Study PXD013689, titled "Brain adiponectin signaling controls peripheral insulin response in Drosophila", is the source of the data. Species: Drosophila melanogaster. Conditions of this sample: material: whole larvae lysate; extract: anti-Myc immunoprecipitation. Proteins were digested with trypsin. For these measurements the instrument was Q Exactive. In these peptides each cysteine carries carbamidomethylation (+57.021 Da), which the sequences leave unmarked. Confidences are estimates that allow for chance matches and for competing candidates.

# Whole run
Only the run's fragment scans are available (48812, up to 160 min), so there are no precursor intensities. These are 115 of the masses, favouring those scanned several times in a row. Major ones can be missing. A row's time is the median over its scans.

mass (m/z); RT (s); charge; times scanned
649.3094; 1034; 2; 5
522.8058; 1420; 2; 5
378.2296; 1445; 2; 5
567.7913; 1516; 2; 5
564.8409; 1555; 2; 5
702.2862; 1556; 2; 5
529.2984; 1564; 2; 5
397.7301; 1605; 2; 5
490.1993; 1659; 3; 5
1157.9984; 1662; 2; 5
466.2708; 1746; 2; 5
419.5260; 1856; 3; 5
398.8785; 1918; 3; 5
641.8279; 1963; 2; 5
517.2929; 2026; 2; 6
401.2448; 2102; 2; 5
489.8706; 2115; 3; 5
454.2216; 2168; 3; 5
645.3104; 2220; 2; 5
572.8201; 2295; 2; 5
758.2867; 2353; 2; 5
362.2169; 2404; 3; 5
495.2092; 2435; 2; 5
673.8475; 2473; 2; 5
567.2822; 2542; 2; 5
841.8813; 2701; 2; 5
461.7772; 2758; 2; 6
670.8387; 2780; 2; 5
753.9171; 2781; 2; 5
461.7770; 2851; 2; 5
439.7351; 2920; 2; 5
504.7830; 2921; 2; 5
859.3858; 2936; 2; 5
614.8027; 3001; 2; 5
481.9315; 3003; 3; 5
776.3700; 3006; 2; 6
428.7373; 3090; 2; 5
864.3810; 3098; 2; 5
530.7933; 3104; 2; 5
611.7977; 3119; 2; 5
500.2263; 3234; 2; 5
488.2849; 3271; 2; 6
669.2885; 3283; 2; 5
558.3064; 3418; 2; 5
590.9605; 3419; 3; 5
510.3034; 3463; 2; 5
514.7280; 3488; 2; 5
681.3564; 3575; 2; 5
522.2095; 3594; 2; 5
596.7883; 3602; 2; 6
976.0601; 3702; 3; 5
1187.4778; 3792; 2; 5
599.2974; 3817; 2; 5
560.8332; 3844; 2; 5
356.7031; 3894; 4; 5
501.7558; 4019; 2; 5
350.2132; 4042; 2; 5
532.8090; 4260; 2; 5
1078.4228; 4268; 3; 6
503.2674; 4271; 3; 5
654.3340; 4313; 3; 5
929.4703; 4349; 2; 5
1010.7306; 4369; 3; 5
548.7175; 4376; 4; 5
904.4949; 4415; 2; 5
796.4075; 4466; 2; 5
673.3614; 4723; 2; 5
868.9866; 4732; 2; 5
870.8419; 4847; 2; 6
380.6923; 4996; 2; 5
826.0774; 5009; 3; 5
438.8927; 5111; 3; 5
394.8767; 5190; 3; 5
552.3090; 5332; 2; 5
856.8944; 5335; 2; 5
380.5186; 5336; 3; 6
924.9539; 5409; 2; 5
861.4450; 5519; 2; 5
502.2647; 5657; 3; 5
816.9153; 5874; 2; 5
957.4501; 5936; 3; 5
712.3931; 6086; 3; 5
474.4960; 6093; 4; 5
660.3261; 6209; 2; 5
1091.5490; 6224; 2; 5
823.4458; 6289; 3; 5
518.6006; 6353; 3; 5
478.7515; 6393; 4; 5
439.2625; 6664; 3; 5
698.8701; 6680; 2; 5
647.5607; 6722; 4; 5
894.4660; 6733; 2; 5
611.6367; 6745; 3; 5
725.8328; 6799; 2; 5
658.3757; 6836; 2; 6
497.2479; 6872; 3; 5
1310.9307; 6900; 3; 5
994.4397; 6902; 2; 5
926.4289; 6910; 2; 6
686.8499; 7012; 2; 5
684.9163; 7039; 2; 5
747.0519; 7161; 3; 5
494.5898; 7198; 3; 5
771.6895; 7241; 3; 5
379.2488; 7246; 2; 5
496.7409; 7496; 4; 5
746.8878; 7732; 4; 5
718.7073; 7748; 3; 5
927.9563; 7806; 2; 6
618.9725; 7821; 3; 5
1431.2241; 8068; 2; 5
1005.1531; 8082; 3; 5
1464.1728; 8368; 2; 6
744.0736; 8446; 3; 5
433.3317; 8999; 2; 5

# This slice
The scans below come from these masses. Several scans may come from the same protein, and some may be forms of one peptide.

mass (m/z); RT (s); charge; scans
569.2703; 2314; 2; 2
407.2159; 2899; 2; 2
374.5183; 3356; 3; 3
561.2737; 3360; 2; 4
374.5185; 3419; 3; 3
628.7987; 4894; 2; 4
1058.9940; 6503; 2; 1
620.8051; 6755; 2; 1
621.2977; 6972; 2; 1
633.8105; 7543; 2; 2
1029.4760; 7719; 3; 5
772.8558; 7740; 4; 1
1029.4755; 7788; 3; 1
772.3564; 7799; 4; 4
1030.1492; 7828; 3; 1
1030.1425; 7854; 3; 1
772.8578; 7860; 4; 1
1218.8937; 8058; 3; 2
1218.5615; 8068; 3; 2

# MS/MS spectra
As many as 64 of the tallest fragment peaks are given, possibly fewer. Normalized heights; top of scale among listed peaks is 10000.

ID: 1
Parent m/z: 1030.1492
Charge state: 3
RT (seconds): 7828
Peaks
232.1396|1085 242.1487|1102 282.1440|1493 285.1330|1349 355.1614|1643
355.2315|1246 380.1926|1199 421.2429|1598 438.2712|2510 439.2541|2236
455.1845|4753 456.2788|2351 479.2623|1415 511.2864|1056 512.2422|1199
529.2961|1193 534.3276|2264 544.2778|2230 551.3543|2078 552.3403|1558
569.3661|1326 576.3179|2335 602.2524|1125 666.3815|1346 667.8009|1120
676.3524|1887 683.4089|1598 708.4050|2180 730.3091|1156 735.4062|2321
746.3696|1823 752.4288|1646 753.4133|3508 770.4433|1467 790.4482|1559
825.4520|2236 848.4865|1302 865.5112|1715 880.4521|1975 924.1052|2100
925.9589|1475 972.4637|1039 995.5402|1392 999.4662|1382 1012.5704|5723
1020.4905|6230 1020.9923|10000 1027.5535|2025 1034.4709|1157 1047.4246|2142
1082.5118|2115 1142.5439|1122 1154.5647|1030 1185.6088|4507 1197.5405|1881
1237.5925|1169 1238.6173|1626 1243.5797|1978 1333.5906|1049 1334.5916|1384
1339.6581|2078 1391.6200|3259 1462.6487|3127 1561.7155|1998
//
Marked peaks:
y_2 +GR	232.14
y_6	708.41
y_8 +GD	880.45
y_10 +SD	1082.51
y_11 +D	1197.54
y_12 +H	1334.59
y_12++	667.80
y_13 +G	1391.62
y_14 +A	1462.65
y_15 +V	1561.72
y_20++	1020.49
b_3 +WMH	455.18
b_4 +F	602.25
b_9	1047.42
internal PPNA	380.19
internal PPNAV	479.26
y_20++ isotope	1020.99
Call: WMHFSN(deam)GSVPPNAVVAGHDSDGDTIYVGR selected as M+2
Chance of being right: 40%
Other contenders: WMHFSNGSVPPNAVVAGHDSDGDTIYVGR selected as M+3, probability 25%; WMHFSNGSVPPN(deam)AVVAGHDSDGDTIYVGR selected as M+2, probability 20%
A deamidated peptide is hard to tell from a heavier isotope of the unmodified one.
Protein: LP03183p (CG32633-RA, D9PTS0)

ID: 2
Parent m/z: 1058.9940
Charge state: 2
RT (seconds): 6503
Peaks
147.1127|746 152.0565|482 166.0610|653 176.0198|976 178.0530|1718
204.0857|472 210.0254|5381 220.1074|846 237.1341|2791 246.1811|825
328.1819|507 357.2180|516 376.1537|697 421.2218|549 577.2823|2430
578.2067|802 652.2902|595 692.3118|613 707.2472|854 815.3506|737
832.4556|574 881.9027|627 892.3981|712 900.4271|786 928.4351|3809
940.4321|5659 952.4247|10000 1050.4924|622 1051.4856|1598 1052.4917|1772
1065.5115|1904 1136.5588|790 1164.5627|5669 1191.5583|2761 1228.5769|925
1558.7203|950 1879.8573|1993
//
Marked peaks:
y_1 +K	147.11
y_2 +V	246.18
y_5 +SDE	577.28
y_6 +D	692.31
y_8 +PY	952.42
y_9 +I	1065.51
y_10 +Y	1228.58
y_13 +GCL	1558.72
y_16 +PSH	1879.86
y_16++	940.43
b_2 +VH	237.13
b_4 +PS	421.22
b_9	1051.49
b_10 +I	1164.56
y_3-H2O	357.22
internal PYD	376.15
internal PYDSD	578.21
internal PSHGCL	652.29
b_9 isotope	1052.49
Call: VHPSHGCLYIPYDSDEVK selected as M+1
Chance of being right: 99%
Protein: LP03183p (CG32633-RA, D9PTS0)

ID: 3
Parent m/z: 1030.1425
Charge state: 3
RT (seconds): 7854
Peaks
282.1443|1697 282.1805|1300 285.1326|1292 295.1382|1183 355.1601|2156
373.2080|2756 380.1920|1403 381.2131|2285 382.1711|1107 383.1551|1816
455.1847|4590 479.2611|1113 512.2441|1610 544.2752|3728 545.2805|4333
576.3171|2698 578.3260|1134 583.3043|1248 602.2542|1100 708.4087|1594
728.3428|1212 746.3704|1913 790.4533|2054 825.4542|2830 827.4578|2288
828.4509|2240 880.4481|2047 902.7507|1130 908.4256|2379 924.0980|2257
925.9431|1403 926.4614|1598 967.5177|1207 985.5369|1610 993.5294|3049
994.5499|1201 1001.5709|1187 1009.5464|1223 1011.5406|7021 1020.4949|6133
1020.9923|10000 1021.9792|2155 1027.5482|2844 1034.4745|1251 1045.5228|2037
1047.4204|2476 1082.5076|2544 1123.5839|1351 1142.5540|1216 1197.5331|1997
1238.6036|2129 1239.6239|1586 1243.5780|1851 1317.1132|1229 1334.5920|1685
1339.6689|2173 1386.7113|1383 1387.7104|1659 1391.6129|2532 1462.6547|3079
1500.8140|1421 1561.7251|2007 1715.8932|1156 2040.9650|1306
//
Marked peaks:
y_6	708.41
y_8 +GD	880.45
y_10 +SD	1082.51
y_11 +D	1197.53
y_12 +H	1334.59
y_13 +G	1391.61
y_14 +A	1462.65
y_15 +V	1561.73
y_20++	1020.49
b_3 +WMH	455.18
b_4 +F	602.25
b_9	1047.42
internal PPNA	380.19
internal SVPP	381.21
internal PPNAV	479.26
internal PPNAVV	578.33
y_20++ isotope	1020.99
Call: WMHFSN(deam)GSVPPNAVVAGHDSDGDTIYVGR selected as M+2
Chance of being right: 85%
Other contenders: WMHFSNGSVPPN(deam)AVVAGHDSDGDTIYVGR selected as M+2, probability 5%
Protein: LP03183p (CG32633-RA, D9PTS0)

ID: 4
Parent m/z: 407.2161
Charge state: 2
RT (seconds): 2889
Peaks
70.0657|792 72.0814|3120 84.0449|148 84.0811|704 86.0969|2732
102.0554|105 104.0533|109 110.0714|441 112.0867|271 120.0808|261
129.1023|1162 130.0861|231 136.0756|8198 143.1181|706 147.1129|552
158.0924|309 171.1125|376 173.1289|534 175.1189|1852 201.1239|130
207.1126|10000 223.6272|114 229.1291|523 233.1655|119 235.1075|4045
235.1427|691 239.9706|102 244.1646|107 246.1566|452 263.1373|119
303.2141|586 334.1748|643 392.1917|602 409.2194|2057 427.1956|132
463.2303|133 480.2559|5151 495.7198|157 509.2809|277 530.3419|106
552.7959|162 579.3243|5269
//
Marked peaks:
y_1 +R	175.12
y_2 +A	246.16
y_3 +Y	409.22
y_4 +A	480.26
y_5 +V	579.32
b_2 +AY	235.11
b_3 +V	334.17
y_1-NH3	158.09
y_2-NH3	229.13
y_3-NH3	392.19
y_4-NH3	463.23
a_2	207.11
internal VA-CO	143.12
internal VA	171.11
internal YV-CO	235.14
internal YV	263.14
Imm-V	72.08
Imm-R-NH3	112.09
Imm-Y	136.08
Call: AYVAYAR
Chance of being right: 99%
Protein: LP03183p (CG32633-RA, D9PTS0)

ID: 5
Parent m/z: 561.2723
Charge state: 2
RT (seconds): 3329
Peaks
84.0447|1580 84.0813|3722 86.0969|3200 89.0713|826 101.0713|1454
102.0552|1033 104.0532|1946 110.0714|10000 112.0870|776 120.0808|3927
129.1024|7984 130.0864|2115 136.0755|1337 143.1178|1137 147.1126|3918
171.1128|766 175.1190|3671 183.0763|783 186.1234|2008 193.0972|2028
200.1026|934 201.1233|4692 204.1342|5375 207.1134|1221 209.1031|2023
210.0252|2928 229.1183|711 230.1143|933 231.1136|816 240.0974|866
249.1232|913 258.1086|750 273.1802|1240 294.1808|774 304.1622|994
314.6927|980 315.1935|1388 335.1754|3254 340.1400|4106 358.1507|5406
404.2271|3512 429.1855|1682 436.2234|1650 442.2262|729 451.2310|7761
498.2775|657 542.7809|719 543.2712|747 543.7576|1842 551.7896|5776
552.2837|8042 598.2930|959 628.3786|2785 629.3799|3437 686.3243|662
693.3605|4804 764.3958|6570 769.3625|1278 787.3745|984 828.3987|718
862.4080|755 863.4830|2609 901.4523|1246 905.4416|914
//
Marked peaks:
y_1 +K	147.11
y_2 +G	204.13
y_3 +M	335.18
y_4 +T	436.22
y_7 +GSL	693.36
y_8 +A	764.40
y_9 +H	901.45
y_9++	451.23
b_3 +GYH	358.15
b_4 +A	429.19
b_7 +GSL	686.32
b_8 +T	787.37
y_1-H2O	129.10
y_1-NH3	130.09
y_2-H2O	186.12
y_9-H2O++	442.23
b_3-H2O	340.14
b_8-H2O	769.36
a_2	193.10
internal SL	201.12
internal HA	209.10
Imm-K-NH3	84.08
Imm-L/I	86.10
Imm-M	104.05
Imm-H	110.07
Imm-Y	136.08
Call: GYHAGSLTMGK
Chance of being right: 99%
Protein: LP03183p (CG32633-RA, D9PTS0)

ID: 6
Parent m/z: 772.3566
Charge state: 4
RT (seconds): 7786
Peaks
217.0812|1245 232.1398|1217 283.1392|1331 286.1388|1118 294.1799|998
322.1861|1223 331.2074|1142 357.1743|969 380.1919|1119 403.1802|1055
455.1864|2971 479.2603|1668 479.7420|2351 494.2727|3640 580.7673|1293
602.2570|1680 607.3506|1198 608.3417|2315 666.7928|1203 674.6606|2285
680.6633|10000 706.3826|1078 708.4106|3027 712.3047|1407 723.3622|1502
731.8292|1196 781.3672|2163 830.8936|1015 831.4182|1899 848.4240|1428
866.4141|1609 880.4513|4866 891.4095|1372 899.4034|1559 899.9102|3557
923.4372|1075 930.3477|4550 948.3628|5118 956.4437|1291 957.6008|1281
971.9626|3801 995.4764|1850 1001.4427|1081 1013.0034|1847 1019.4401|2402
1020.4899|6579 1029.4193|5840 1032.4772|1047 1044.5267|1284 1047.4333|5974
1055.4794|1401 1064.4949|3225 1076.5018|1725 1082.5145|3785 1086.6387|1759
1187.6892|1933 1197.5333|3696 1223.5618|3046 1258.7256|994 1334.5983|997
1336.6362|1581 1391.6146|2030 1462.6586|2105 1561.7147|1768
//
Marked peaks:
y_2 +GR	232.14
y_3 +V	331.21
y_4 +Y	494.27
y_5 +I	607.35
y_6 +T	708.41
y_8 +GD	880.45
y_9 +D	995.48
y_10 +S	1082.51
y_11 +D	1197.53
y_12 +H	1334.60
y_13 +G	1391.61
y_14 +A	1462.66
y_14++	731.83
y_15 +V	1561.71
y_15++	781.37
y_16++ +V	830.89
y_17++ +A	866.41
y_18++ +N	923.44
y_19++ +P	971.96
y_20++ +P	1020.49
y_20+++	680.66
b_3 +WMH	455.19
b_4 +F	602.26
b_8	948.36
b_9 +V	1047.43
y_10-H2O	1064.49
b_8-H2O	930.35
b_9-H2O	1029.42
a_9	1019.44
internal DT	217.08
internal PNA	283.14
internal VPP	294.18
internal PPNA	380.19
internal PPNAV	479.26
Call: WMHFSN(deam)GSVPPNAVVAGHDSDGDTIYVGR
Chance of being right: 95%
Protein: LP03183p (CG32633-RA, D9PTS0)

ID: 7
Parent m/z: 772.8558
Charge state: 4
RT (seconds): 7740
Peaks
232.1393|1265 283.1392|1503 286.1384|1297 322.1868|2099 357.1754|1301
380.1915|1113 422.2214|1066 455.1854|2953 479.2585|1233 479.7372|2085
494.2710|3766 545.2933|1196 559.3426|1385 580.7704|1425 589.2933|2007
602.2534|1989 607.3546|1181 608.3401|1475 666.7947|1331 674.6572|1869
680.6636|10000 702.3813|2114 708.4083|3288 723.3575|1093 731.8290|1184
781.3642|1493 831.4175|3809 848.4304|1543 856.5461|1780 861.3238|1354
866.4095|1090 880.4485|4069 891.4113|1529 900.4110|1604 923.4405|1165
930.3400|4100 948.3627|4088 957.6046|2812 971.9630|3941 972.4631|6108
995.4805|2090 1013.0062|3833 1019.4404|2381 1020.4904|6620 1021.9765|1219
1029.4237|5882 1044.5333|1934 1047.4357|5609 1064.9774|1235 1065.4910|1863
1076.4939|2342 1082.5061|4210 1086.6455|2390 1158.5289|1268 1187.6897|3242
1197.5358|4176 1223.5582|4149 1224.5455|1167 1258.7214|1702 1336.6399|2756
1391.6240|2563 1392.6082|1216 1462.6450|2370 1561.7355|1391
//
Marked peaks:
y_2 +GR	232.14
y_4 +YV	494.27
y_5 +I	607.35
y_6 +T	708.41
y_8 +GD	880.45
y_9 +D	995.48
y_10 +S	1082.51
y_11 +D	1197.54
y_13 +GH	1391.62
y_14 +A	1462.65
y_14++	731.83
y_15 +V	1561.74
y_15++	781.36
y_17++ +AV	866.41
y_18++ +N	923.44
y_19++ +P	971.96
y_20++ +P	1020.49
y_20+++	680.66
b_3 +WMH	455.19
b_4 +F	602.25
b_7 +SN(deam)G	861.32
b_8 +S	948.36
b_9 +V	1047.44
y_10-NH3	1065.49
b_9-H2O	1029.42
a_9	1019.44
internal PNA	283.14
internal PPNA	380.19
internal PPNAV	479.26
y_19++ isotope	972.46
Call: WMHFSN(deam)GSVPPNAVVAGHDSDGDTIYVGR selected as M+2
Chance of being right: 90%
Protein: LP03183p (CG32633-RA, D9PTS0)

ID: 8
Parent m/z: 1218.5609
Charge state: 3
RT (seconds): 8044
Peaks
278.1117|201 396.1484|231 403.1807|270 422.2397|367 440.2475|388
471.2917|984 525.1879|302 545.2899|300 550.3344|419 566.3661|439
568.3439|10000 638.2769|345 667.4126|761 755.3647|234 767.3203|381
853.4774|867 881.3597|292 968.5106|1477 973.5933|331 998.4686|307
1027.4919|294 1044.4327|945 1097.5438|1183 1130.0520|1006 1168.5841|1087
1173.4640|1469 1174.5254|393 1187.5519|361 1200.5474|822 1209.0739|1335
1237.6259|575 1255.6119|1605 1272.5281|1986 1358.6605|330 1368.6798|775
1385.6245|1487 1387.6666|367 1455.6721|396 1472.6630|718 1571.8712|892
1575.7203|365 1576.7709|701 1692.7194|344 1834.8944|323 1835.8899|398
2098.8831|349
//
Marked peaks:
y_5	471.29
y_6 +P	568.34
y_7 +V	667.41
y_9 +GE	853.48
y_10 +N(deam)	968.51
y_11 +E	1097.54
y_12 +A	1168.58
y_13 +S	1255.61
y_14 +L	1368.68
b_3 +EEH	396.15
b_4 +E	525.19
b_5 +L	638.28
b_6 +E	767.32
b_7 +N	881.36
b_8 +Y	1044.43
b_9 +E	1173.46
b_10 +V	1272.53
b_11 +L	1385.62
b_12 +S	1472.66
b_14 +GY	1692.72
b_17 +NYE	2098.88
internal NY	278.11
internal PPGAV	422.24
Call: EEHELENYEVLSGYNYEWLSAEN(deam)GEVPPGAVK selected as M+1
Chance of being right: 90%
Protein: LP03183p (CG32633-RA, D9PTS0)

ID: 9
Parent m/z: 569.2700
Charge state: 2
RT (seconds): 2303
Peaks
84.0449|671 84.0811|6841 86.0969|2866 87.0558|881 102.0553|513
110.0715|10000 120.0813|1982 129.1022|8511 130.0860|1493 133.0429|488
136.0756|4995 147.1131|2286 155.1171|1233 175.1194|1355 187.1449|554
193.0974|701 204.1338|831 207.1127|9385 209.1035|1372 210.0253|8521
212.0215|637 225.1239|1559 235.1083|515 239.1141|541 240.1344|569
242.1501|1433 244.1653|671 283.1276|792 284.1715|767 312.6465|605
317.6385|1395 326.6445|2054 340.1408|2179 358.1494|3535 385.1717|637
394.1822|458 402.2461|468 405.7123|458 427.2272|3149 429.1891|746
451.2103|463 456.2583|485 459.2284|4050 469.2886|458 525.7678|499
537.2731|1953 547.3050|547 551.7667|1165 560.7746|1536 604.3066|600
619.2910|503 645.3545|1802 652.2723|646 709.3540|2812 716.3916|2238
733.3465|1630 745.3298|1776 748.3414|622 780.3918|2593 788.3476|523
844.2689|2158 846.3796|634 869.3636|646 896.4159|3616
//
Against scan 5, this peptide measures about 16.00 Da heavier. Recurring here: that scan's b_3, b_4, y_1 and y_2. Shifted by that mass, divided by the ion's charge: scan 5's y_7 to 709.35, y_8 to 780.39, y_9++ to 459.23.
Marked peaks:
y_1 +K	147.11
y_2 +G	204.13
y_7	709.35
y_8 +A	780.39
y_9++ +H	459.23
b_3 +GYH	358.15
b_4 +A	429.19
y_1-H2O	129.10
y_1-NH3	130.09
y_7-CH4SO	645.35
y_8-CH4SO	716.39
y_9-CH4SO++	427.23
b_3-H2O	340.14
a_2	193.10
precursor-CH4SO++	537.27
Imm-K-NH3	84.08
Imm-L/I	86.10
Imm-H	110.07
Imm-Y	136.08
Call: GYHAGSLTM(ox)GK
Chance of being right: 98%
Protein: LP03183p (CG32633-RA, D9PTS0)

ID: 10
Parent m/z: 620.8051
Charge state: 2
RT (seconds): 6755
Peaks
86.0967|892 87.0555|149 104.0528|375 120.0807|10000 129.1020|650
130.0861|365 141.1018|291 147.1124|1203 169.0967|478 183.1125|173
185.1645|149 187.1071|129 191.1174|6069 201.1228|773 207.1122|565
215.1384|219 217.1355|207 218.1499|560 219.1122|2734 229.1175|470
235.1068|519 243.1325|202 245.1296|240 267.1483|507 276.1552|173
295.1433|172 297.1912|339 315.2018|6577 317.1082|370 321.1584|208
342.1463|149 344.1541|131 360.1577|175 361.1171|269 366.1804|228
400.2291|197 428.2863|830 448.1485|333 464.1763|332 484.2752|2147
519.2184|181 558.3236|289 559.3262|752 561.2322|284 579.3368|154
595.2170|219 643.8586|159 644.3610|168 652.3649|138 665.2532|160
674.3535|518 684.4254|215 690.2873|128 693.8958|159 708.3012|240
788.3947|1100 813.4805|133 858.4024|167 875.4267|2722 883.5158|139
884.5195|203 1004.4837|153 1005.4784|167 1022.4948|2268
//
Marked peaks:
y_1 +K	147.11
y_2 +A	218.15
y_3 +P	315.20
y_4 +L	428.29
y_5 +M	559.33
y_6 +D	674.35
y_7 +N	788.39
y_8 +S	875.43
y_9 +F	1022.49
b_2 +AF	219.11
b_3 +F	366.18
y_1-H2O	129.10
y_1-NH3	130.09
y_2-NH3	201.12
y_3-H2O	297.19
y_8-NH3	858.40
y_9-H2O	1004.48
b_6-NH3	665.25
a_2	191.12
internal PA-CO	141.10
internal PA	169.10
internal FS-CO	207.11
internal ML-CO	217.14
internal FS	235.11
internal ML	245.13
internal FF-CO	267.15
internal FF	295.14
internal SND	317.11
internal DML	360.16
internal NDM	361.12
internal SNDM	448.15
internal FSND	464.18
Imm-L/I	86.10
Imm-N	87.06
Imm-M	104.05
Imm-F	120.08
y_9-H2O isotope	1005.48
Call: AFFSNDMLPAK
Chance of being right: 99%
Protein: LP03183p (CG32633-RA, D9PTS0)

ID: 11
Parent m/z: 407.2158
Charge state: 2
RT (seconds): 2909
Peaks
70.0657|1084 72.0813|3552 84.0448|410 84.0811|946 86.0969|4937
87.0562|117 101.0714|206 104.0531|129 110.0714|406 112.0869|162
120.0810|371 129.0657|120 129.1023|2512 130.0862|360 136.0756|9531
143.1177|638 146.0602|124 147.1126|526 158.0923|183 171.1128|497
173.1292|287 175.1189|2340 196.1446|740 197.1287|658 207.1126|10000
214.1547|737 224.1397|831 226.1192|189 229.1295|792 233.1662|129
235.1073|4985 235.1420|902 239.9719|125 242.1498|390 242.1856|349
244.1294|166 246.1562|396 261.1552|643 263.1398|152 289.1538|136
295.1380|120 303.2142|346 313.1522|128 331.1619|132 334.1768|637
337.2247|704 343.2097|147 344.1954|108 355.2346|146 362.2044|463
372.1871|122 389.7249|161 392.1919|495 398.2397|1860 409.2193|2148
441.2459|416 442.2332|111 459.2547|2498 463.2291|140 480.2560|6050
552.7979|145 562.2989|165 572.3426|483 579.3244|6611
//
The same precursor as scan 4 and at about the same time. Shared peaks include that scan's b_2, b_3, y_1, y_2, y_3, y_4 and y_5.
Marked peaks:
y_1 +R	175.12
y_2 +A	246.16
y_3 +Y	409.22
y_4 +A	480.26
y_5 +V	579.32
b_2 +AY	235.11
b_3 +V	334.18
y_1-NH3	158.09
y_2-NH3	229.13
y_3-NH3	392.19
y_4-NH3	463.23
y_5-NH3	562.30
a_2	207.11
internal VA-CO	143.12
internal VA	171.11
internal YV-CO	235.14
internal YV	263.14
Imm-V	72.08
Imm-R-NH3	112.09
Imm-Y	136.08
Call: AYVAYAR
Chance of being right: 98%
Protein: LP03183p (CG32633-RA, D9PTS0)

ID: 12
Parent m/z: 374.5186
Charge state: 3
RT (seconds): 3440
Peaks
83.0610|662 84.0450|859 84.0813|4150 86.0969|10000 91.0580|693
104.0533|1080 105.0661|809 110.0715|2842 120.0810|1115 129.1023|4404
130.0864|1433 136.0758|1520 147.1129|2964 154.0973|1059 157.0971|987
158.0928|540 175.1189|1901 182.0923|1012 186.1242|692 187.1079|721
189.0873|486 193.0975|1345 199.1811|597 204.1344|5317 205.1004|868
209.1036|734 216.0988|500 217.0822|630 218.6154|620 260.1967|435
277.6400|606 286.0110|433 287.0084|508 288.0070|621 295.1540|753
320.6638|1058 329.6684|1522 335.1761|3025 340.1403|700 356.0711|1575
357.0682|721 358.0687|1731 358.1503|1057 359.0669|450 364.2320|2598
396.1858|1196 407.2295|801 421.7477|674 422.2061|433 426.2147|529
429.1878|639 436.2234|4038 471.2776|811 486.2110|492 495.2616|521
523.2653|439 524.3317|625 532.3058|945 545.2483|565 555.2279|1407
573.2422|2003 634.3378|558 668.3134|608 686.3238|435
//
The same neutral mass as scan 5, at another charge, but 2 min later. Recurring here: that scan's b_3, b_4, b_7, y_1, y_2, y_3 and y_4.
Marked peaks:
y_1 +K	147.11
y_2 +G	204.13
y_3 +M	335.18
y_4 +T	436.22
y_4++	218.62
b_3 +GYH	358.15
b_4 +A	429.19
b_5 +G	486.21
b_6 +S	573.24
b_7 +L	686.32
y_1-H2O	129.10
y_1-NH3	130.09
y_2-H2O	186.12
y_2-NH3	187.11
b_3-H2O	340.14
b_6-H2O	555.23
b_7-H2O	668.31
a_2	193.10
a_6	545.25
internal HA	209.10
internal AGS	216.10
Imm-K-NH3	84.08
Imm-L/I	86.10
Imm-M	104.05
Imm-H	110.07
Imm-Y	136.08
Call: GYHAGSLTMGK
Chance of being right: 99%
Protein: LP03183p (CG32633-RA, D9PTS0)

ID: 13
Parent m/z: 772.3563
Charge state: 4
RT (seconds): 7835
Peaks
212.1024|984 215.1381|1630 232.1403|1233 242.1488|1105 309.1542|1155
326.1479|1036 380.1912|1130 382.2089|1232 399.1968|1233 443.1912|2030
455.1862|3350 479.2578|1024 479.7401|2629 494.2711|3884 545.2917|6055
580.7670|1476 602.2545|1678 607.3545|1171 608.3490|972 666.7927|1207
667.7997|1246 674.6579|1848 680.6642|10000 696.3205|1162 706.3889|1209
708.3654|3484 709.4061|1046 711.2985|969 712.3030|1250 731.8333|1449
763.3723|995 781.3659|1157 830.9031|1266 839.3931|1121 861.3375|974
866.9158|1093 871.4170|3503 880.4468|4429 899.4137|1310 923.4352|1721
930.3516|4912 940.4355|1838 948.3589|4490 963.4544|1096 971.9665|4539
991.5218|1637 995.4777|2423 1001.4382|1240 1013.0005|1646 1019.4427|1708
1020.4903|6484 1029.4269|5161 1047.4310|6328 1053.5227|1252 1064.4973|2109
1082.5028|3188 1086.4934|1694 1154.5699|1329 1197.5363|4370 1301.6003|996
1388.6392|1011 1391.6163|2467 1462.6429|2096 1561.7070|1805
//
Same precursor as scan 6. The peaks in common include scan 6's y_14++, y_15, y_15++, y_16++, y_18++, y_19++, y_20++ and y_20+++.
Marked peaks:
y_2 +GR	232.14
y_4 +YV	494.27
y_5 +I	607.35
y_8 +GDT	880.45
y_9 +D	995.48
y_10 +S	1082.50
y_11 +D	1197.54
y_12++ +H	667.80
y_13 +G	1391.62
y_13++	696.32
y_14 +A	1462.64
y_14++	731.83
y_15 +V	1561.71
y_15++	781.37
y_16++ +V	830.90
y_18++ +NA	923.44
y_19++ +P	971.97
y_20++ +P	1020.49
y_20+++	680.66
b_3 +WMH	455.19
b_4 +F	602.25
b_7 +SN(deam)G	861.34
b_8 +S	948.36
b_9 +V	1047.43
y_10-H2O	1064.50
y_19-NH3++	963.45
b_8-H2O	930.35
b_9-H2O	1029.43
b_16-H2O++	839.39
a_9	1019.44
internal PN	212.10
internal TI	215.14
internal PPN	309.15
internal PPNA	380.19
internal PNAV	382.21
internal PPNAV	479.26
Call: WMHFSN(deam)GSVPPNAVVAGHDSDGDTIYVGR
Chance of being right: 95%
Protein: LP03183p (CG32633-RA, D9PTS0)

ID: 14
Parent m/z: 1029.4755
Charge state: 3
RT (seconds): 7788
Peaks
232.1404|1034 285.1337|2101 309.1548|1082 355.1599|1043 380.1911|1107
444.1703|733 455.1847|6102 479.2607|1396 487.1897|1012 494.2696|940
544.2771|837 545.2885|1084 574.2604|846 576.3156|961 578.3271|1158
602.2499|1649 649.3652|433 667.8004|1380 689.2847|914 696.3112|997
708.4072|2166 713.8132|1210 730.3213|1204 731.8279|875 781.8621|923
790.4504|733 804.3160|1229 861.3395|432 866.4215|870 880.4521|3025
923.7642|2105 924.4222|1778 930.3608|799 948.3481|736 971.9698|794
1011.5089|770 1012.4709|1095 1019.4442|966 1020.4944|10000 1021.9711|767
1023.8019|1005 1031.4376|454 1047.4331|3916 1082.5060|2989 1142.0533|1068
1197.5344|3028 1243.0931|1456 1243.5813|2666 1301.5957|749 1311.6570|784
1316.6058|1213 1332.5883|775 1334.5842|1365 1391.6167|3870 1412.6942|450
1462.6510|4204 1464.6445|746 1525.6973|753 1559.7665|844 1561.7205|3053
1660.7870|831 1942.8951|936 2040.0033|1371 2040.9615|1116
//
Same neutral mass as scan 6, in a different charge state and at about the same time. Recurring here: scan 6's y_12, y_13, y_14, y_14++, y_15, y_17++, y_19++ and y_20++.
Marked peaks:
y_2 +GR	232.14
y_4 +YV	494.27
y_6 +TI	708.41
y_8 +GD	880.45
y_10 +SD	1082.51
y_11 +D	1197.53
y_12 +H	1334.58
y_12++	667.80
y_13 +G	1391.62
y_13++	696.31
y_14 +A	1462.65
y_14++	731.83
y_15 +V	1561.72
y_16 +V	1660.79
y_17++ +A	866.42
y_19 +PN	1942.90
y_19++	971.97
y_20 +P	2040.00
y_20++	1020.49
y_23++ +GSV	1142.05
y_25++ +SN(deam)	1243.09
y_26++ +F	1316.61
y_27+++ +H	923.76
b_3 +WMH	455.18
b_4 +F	602.25
b_5 +S	689.28
b_6 +N(deam)	804.32
b_7 +G	861.34
b_9 +SV	1047.43
b_13++	713.81
b_14 +V	1525.70
b_8-H2O	930.36
a_4	574.26
a_9	1019.44
precursor-NH3+++	1023.80
internal HF	285.13
internal PPN	309.15
internal PPNA	380.19
internal PPNAV	479.26
internal HFSN(deam)	487.19
internal PPNAVV	578.33
Call: WMHFSN(deam)GSVPPNAVVAGHDSDGDTIYVGR
Chance of being right: 98%
Protein: LP03183p (CG32633-RA, D9PTS0)

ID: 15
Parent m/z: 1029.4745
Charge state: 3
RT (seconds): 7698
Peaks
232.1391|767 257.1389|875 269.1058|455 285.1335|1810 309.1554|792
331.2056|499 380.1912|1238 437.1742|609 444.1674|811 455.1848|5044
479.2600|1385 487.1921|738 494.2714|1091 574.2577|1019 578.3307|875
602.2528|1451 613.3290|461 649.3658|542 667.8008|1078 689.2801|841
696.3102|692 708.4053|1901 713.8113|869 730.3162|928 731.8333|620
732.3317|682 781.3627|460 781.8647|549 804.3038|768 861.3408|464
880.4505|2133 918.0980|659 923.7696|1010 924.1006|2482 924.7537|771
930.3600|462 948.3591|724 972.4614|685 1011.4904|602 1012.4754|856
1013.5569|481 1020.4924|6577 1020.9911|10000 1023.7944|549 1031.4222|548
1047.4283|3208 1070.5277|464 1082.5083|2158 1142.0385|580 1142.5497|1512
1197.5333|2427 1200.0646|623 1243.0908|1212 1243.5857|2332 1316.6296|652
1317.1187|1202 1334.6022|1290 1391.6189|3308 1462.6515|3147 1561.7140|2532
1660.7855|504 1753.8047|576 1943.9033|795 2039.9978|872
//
Same precursor as scan 14. Recurring here: scan 14's y_15, y_16, y_20, y_20++, y_23++, y_25++, y_26++ and y_27+++.
Marked peaks:
y_2 +GR	232.14
y_3 +V	331.21
y_4 +Y	494.27
y_6 +TI	708.41
y_8 +GD	880.45
y_10 +SD	1082.51
y_11 +D	1197.53
y_12 +H	1334.60
y_12++	667.80
y_13 +G	1391.62
y_13++	696.31
y_14 +A	1462.65
y_14++	731.83
y_15 +V	1561.71
y_15++	781.36
y_16 +V	1660.79
y_20	2040.00
y_20++	1020.49
y_23++ +GSV	1142.04
y_25++ +SN(deam)	1243.09
y_26++ +F	1316.63
y_27+++ +H	923.77
b_3 +WMH	455.18
b_4 +F	602.25
b_5 +S	689.28
b_6 +N(deam)	804.30
b_7 +G	861.34
b_8 +S	948.36
b_9 +V	1047.43
b_13++	713.81
y_20-H2O++	1011.49
b_3-H2O	437.17
b_8-H2O	930.36
a_4	574.26
precursor-NH3+++	1023.79
internal HF-CO	257.14
internal MH	269.11
internal HF	285.13
internal PPN	309.16
internal PPNA	380.19
internal PPNAV	479.26
internal HFSN(deam)	487.19
internal PPNAVV	578.33
y_14++ isotope	732.33
y_15++ isotope	781.86
y_27+++ isotope	924.10
y_20++ isotope	1020.99
y_23++ isotope	1142.55
y_25++ isotope	1243.59
Call: WMHFSN(deam)GSVPPNAVVAGHDSDGDTIYVGR
Chance of being right: 95%
Protein: LP03183p (CG32633-RA, D9PTS0)

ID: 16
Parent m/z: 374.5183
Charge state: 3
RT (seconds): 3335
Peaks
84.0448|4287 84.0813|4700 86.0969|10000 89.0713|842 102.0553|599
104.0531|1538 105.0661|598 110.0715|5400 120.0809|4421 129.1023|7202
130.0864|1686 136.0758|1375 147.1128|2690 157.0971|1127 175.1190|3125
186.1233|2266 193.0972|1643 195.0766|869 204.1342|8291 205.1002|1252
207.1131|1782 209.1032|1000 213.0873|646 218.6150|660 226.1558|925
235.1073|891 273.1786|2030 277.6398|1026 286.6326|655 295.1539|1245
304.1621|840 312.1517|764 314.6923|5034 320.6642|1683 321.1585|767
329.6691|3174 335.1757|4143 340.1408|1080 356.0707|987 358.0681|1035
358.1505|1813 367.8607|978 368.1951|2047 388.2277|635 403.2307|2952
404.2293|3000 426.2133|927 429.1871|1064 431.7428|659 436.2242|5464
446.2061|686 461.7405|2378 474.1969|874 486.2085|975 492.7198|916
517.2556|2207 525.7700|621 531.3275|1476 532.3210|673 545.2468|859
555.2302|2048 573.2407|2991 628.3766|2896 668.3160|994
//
Same precursor as scan 12, but 2 min earlier. Shared peaks include scan 12's b_4, b_5, b_6, y_1, y_2, y_3, y_4 and y_4++.
Marked peaks:
y_1 +K	147.11
y_2 +G	204.13
y_3 +M	335.18
y_4 +T	436.22
y_4++	218.62
b_3 +GYH	358.15
b_4 +A	429.19
b_5 +G	486.21
b_6 +S	573.24
y_1-H2O	129.10
y_1-NH3	130.09
y_2-H2O	186.12
b_3-H2O	340.14
b_6-H2O	555.23
b_7-H2O	668.32
a_2	193.10
a_6	545.25
internal HA	209.10
Imm-K-NH3	84.08
Imm-L/I	86.10
Imm-M	104.05
Imm-H	110.07
Imm-Y	136.08
Call: GYHAGSLTMGK
Chance of being right: 99%
Protein: LP03183p (CG32633-RA, D9PTS0)

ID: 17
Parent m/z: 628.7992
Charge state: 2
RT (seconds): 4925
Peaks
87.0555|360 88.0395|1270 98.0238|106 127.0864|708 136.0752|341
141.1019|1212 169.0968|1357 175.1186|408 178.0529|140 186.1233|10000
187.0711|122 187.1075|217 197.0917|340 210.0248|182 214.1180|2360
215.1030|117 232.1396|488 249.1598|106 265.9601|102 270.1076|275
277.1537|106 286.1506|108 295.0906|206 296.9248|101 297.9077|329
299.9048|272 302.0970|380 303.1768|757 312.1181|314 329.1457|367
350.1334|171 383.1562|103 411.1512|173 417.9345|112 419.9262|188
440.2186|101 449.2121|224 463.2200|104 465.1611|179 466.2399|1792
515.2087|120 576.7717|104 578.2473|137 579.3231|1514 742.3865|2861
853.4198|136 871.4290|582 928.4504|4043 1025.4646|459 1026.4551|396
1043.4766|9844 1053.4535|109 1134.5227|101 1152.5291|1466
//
Marked peaks:
y_1 +R	175.12
y_2 +G	232.14
y_3 +A	303.18
y_4 +Y	466.24
y_5 +L	579.32
y_6 +Y	742.39
y_7 +E	871.43
y_8 +G	928.45
y_9 +D	1043.48
b_2 +NV	214.12
b_3 +D	329.15
b_5 +GE	515.21
b_9	1025.46
y_3-NH3	286.15
y_4-NH3	449.21
y_7-H2O	853.42
y_9-NH3	1026.46
b_2-NH3	197.09
b_3-NH3	312.12
a_1	87.06
a_2	186.12
internal GE	187.07
internal VD-CO	187.11
internal VD	215.10
internal YL-CO	249.16
internal YL	277.15
internal DGE	302.10
internal GEY	350.13
internal YLY	440.22
internal GEYL	463.22
internal DGEY	465.16
Imm-D	88.04
Imm-Y	136.08
Call: NVDGEYLYAGR
Chance of being right: 99%
Protein: LP03183p (CG32633-RA, D9PTS0)

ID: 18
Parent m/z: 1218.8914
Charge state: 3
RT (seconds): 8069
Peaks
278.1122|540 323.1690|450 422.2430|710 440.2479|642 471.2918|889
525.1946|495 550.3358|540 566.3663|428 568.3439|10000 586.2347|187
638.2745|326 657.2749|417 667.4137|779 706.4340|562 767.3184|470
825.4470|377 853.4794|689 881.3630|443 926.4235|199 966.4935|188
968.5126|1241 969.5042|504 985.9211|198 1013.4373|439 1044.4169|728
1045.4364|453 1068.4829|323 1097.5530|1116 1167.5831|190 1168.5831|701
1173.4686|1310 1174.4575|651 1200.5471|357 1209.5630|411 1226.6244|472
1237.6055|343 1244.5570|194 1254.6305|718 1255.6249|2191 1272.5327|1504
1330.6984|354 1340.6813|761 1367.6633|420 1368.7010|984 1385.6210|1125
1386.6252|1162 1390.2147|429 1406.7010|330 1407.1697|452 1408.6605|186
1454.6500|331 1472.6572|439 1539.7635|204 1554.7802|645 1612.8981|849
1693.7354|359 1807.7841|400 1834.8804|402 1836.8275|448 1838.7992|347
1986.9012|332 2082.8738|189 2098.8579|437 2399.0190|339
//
Marked peaks:
y_5	471.29
y_6 +P	568.34
y_7 +V	667.41
y_9 +GE	853.48
y_10 +N(deam)	968.51
y_11 +E	1097.55
y_12 +A	1168.58
y_13 +S	1255.62
y_14 +L	1368.70
y_15 +W	1554.78
b_4	525.19
b_5 +L	638.27
b_6 +E	767.32
b_7 +N	881.36
b_8 +Y	1044.42
b_9 +E	1173.47
b_10 +V	1272.53
b_11 +L	1385.62
b_12 +S	1472.66
y_13-H2O	1237.61
b_12-H2O	1454.65
internal NY	278.11
internal PPGA	323.17
internal PPGAV	422.24
b_11 isotope	1386.63
Call: EEHELENYEVLSGYNYEWLSAEN(deam)GEVPPGAVK selected as M+2
Chance of being right: 90%
Protein: LP03183p (CG32633-RA, D9PTS0)

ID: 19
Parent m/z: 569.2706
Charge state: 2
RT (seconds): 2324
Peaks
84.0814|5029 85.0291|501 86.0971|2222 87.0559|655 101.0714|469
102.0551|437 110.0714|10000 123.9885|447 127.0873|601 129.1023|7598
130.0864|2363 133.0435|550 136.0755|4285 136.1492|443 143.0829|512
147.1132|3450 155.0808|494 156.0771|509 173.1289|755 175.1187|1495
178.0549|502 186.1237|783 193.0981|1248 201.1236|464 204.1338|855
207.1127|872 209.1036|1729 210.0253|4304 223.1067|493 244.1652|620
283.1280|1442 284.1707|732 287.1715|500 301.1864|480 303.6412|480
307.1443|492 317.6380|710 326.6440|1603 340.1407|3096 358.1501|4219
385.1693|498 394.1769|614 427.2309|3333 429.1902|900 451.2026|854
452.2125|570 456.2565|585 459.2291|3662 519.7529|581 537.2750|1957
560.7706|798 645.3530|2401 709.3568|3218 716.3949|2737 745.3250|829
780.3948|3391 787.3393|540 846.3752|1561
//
The same precursor as scan 9 and at about the same time. Shared peaks include scan 9's b_3, b_4, y_1, y_2, y_7, y_8 and y_9++.
Marked peaks:
y_1 +K	147.11
y_2 +G	204.13
y_4 +TM(ox)	452.21
y_7 +GSL	709.36
y_8 +A	780.39
y_9++ +H	459.23
b_3 +GYH	358.15
b_4 +A	429.19
y_1-H2O	129.10
y_1-NH3	130.09
y_2-H2O	186.12
y_3-CH4SO	287.17
y_7-CH4SO	645.35
y_8-CH4SO	716.39
y_9-CH4SO++	427.23
b_3-H2O	340.14
a_2	193.10
precursor-CH4SO++	537.28
internal SL-CO	173.13
internal SL	201.12
internal HA	209.10
Imm-K-NH3	84.08
Imm-L/I	86.10
Imm-H	110.07
Imm-Y	136.08
Call: GYHAGSLTM(ox)GK
Chance of being right: 99%
Protein: LP03183p (CG32633-RA, D9PTS0)

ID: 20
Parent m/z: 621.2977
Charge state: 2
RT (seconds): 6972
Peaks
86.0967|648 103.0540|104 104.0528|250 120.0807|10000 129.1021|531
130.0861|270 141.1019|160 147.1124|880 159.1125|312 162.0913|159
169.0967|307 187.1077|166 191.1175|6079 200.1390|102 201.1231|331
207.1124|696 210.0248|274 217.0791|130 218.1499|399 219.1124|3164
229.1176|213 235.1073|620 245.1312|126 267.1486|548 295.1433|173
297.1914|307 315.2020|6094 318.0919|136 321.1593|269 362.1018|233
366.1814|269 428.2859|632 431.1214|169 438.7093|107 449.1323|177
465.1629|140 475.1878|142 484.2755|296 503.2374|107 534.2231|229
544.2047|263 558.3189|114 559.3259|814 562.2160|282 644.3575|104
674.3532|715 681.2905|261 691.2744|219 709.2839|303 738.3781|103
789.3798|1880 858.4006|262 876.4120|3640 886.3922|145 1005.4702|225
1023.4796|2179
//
Compared with scan 10, the neutral mass is about 0.99 Da heavier. The peaks in common include that scan's b_2, b_3, y_1, y_2, y_3, y_4, y_5 and y_6. Moved by the same mass: that scan's y_7 to 789.38, y_8 to 876.41, y_9 to 1023.48.
Marked peaks:
y_1 +K	147.11
y_2 +A	218.15
y_3 +P	315.20
y_4 +L	428.29
y_5 +M	559.33
y_6 +D	674.35
y_7 +N(deam)	789.38
y_8 +S	876.41
y_8++	438.71
y_9 +F	1023.48
b_2 +AF	219.11
b_3 +F	366.18
y_1-H2O	129.10
y_1-NH3	130.09
y_2-H2O	200.14
y_2-NH3	201.12
y_3-H2O	297.19
y_8-H2O	858.40
y_9-H2O	1005.47
y_9-H2O++	503.24
a_2	191.12
internal PA-CO	141.10
internal PA	169.10
internal FS-CO	207.11
internal FS	235.11
internal ML	245.13
internal FF-CO	267.15
internal FF	295.14
internal SN(deam)D	318.09
internal N(deam)DM	362.10
internal SN(deam)DM	449.13
internal FSN(deam)D	465.16
internal N(deam)DML	475.19
Imm-L/I	86.10
Imm-M	104.05
Imm-F	120.08
Call: AFFSN(deam)DMLPAK
Chance of being right: 99%
Protein: LP03183p (CG32633-RA, D9PTS0)

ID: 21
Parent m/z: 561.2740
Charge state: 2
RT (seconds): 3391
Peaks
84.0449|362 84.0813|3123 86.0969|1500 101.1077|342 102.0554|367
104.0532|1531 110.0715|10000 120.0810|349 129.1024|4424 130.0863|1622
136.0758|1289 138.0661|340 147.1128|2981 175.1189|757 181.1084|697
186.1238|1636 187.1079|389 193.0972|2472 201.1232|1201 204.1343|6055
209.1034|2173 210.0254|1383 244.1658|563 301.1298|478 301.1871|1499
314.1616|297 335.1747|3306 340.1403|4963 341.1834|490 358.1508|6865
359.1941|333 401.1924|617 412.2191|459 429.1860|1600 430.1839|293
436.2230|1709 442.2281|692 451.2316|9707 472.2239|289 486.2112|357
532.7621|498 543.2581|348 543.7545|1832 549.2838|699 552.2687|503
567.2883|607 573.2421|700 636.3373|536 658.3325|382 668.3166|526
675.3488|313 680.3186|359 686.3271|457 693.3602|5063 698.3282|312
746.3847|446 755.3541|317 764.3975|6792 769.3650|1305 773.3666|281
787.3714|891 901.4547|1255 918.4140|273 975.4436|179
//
The same neutral mass as scan 16, in a different charge state. Recurring here: scan 16's b_3, b_4, b_5, b_6, y_1, y_2, y_3 and y_4.
Marked peaks:
y_1 +K	147.11
y_2 +G	204.13
y_3 +M	335.17
y_4 +T	436.22
y_6 +SL	636.34
y_7 +G	693.36
y_8 +A	764.40
y_9 +H	901.45
y_9++	451.23
y_10++ +Y	532.76
b_3 +GYH	358.15
b_4 +A	429.19
b_5 +G	486.21
b_6 +S	573.24
b_7 +L	686.33
b_8 +T	787.37
b_9 +M	918.41
b_10 +G	975.44
y_1-H2O	129.10
y_1-NH3	130.09
y_2-H2O	186.12
y_2-NH3	187.11
y_7-H2O	675.35
y_8-H2O	746.38
y_9-H2O++	442.23
b_3-H2O	340.14
b_7-H2O	668.32
b_8-H2O	769.37
a_2	193.10
a_4	401.19
a_7	658.33
precursor-H2O++	552.27
internal HA-CO	181.11
internal SL	201.12
internal HA	209.10
internal YH	301.13
internal GSLT	359.19
Imm-K-NH3	84.08
Imm-L/I	86.10
Imm-K	101.11
Imm-M	104.05
Imm-H	110.07
Imm-Y	136.08
Call: GYHAGSLTMGK
Chance of being right: 99%
Protein: LP03183p (CG32633-RA, D9PTS0)

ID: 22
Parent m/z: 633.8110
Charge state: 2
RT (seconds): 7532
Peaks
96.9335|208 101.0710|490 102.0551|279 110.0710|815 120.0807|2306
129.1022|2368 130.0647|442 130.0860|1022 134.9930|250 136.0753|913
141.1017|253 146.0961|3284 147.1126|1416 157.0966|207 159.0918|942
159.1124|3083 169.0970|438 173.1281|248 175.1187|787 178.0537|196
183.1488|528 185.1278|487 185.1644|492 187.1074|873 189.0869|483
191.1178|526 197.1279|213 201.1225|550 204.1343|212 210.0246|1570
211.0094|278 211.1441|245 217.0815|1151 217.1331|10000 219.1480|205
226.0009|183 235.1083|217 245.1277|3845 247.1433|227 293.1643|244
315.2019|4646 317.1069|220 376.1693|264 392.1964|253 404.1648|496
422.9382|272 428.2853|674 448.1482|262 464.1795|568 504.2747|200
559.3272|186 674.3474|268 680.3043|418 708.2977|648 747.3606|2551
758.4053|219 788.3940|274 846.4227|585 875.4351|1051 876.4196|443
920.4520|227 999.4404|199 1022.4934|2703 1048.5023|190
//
Against scan 10, this peptide measures about 26.01 Da heavier. The peaks in common include scan 10's y_1, y_3, y_4, y_5, y_6, y_7, y_8 and y_9. Shifted by that mass: scan 10's b_2 to 245.13, b_3 to 392.20.
Marked peaks:
y_1 +K	147.11
y_3 +PA	315.20
y_4 +L	428.29
y_5 +M	559.33
y_6 +D	674.35
y_7 +N	788.39
y_8 +S	875.44
y_9 +F	1022.49
b_2 +(+26)-AF	245.13
b_3 +F	392.20
b_6 +SND	708.30
y_1-H2O	129.10
y_1-NH3	130.09
y_2-NH3	201.12
a_2	217.13
a_6	680.30
internal PA-CO	141.10
internal PA	169.10
internal LP-CO	183.15
internal LP	211.14
internal FS	235.11
internal SND	317.11
internal SNDM	448.15
internal FSND	464.18
Imm-F	120.08
Call: (+26)-AFFSNDMLPAK
Chance of being right: 85%
Protein: LP03183p (CG32633-RA, D9PTS0)

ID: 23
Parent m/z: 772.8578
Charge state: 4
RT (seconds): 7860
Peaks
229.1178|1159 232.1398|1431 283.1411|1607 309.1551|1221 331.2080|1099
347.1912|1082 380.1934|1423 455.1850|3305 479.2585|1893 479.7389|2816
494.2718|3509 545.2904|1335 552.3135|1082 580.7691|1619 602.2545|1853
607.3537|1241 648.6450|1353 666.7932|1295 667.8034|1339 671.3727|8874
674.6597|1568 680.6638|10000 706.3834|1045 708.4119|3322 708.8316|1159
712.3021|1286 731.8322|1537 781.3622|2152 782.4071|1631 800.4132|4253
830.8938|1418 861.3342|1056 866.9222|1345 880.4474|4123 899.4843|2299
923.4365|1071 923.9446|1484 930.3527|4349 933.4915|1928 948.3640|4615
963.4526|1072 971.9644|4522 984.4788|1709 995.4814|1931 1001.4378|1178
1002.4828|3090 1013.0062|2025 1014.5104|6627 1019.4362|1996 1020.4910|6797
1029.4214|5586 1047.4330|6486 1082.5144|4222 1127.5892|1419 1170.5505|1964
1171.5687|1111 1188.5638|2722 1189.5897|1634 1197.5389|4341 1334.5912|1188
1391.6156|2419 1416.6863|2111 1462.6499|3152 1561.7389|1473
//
Marked peaks:
y_2 +GR	232.14
y_3 +V	331.21
y_4 +Y	494.27
y_5 +I	607.35
y_6 +T	708.41
y_8 +GD	880.45
y_9 +D	995.48
y_10 +S	1082.51
y_11 +D	1197.54
y_12 +H	1334.59
y_12++	667.80
y_13 +G	1391.62
y_14 +A	1462.65
y_14++	731.83
y_15 +V	1561.74
y_15++	781.36
y_16++ +V	830.89
y_18++ +NA	923.44
y_19++ +P	971.96
y_20++ +P	1020.49
y_20+++	680.66
b_3 +WMH	455.19
b_4 +F	602.25
b_7 +SN(deam)G	861.33
b_8 +S	948.36
b_9 +V	1047.43
y_19-NH3++	963.45
b_8-H2O	930.35
b_9-H2O	1029.42
a_9	1019.44
internal PNA	283.14
internal PPN	309.16
internal PPNA	380.19
internal PPNAV	479.26
internal PNAVVA	552.31
y_18++ isotope	923.94
Call: WMHFSN(deam)GSVPPNAVVAGHDSDGDTIYVGR selected as M+2
Chance of being right: 90%
Protein: LP03183p (CG32633-RA, D9PTS0)

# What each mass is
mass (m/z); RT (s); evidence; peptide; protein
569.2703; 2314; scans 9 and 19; GYHAGSLTM(ox)GK; LP03183p (D9PTS0)
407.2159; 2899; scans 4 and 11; AYVAYAR; LP03183p (D9PTS0)
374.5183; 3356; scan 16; GYHAGSLTMGK; LP03183p (D9PTS0)
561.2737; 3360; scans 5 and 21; GYHAGSLTMGK; LP03183p (D9PTS0)
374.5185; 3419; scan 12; GYHAGSLTMGK; LP03183p (D9PTS0)
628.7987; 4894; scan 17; NVDGEYLYAGR; LP03183p (D9PTS0)
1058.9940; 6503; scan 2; VHPSHGCLYIPYDSDEVK selected as M+1; LP03183p (D9PTS0)
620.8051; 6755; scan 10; AFFSNDMLPAK; LP03183p (D9PTS0)
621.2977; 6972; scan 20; AFFSN(deam)DMLPAK; LP03183p (D9PTS0)
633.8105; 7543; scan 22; (+26)-AFFSNDMLPAK; LP03183p (D9PTS0)
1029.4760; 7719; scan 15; WMHFSN(deam)GSVPPNAVVAGHDSDGDTIYVGR; LP03183p (D9PTS0)
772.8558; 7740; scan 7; WMHFSN(deam)GSVPPNAVVAGHDSDGDTIYVGR selected as M+2; LP03183p (D9PTS0)
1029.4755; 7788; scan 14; WMHFSN(deam)GSVPPNAVVAGHDSDGDTIYVGR; LP03183p (D9PTS0)
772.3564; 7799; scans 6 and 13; WMHFSN(deam)GSVPPNAVVAGHDSDGDTIYVGR; LP03183p (D9PTS0)
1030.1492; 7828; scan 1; WMHFSN(deam)GSVPPNAVVAGHDSDGDTIYVGR selected as M+2 (uncertain); LP03183p (D9PTS0)
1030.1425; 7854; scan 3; WMHFSN(deam)GSVPPNAVVAGHDSDGDTIYVGR selected as M+2; LP03183p (D9PTS0)
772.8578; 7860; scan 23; WMHFSN(deam)GSVPPNAVVAGHDSDGDTIYVGR selected as M+2; LP03183p (D9PTS0)
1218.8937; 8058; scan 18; EEHELENYEVLSGYNYEWLSAEN(deam)GEVPPGAVK selected as M+2; LP03183p (D9PTS0)
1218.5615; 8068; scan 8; EEHELENYEVLSGYNYEWLSAEN(deam)GEVPPGAVK selected as M+1; LP03183p (D9PTS0)

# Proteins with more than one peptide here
- Scans 1, 2, 3, 4, 5, 6, 7, 8, 9, 10, 11, 12, 13, 14, 15, 16, 17, 18, 19, 20, 21, 22 and 23: 7 peptides of LP03183p (CG32633-RA, D9PTS0). These scans cover residues 11-50, 58-96 and 100-139 of its 290 residues.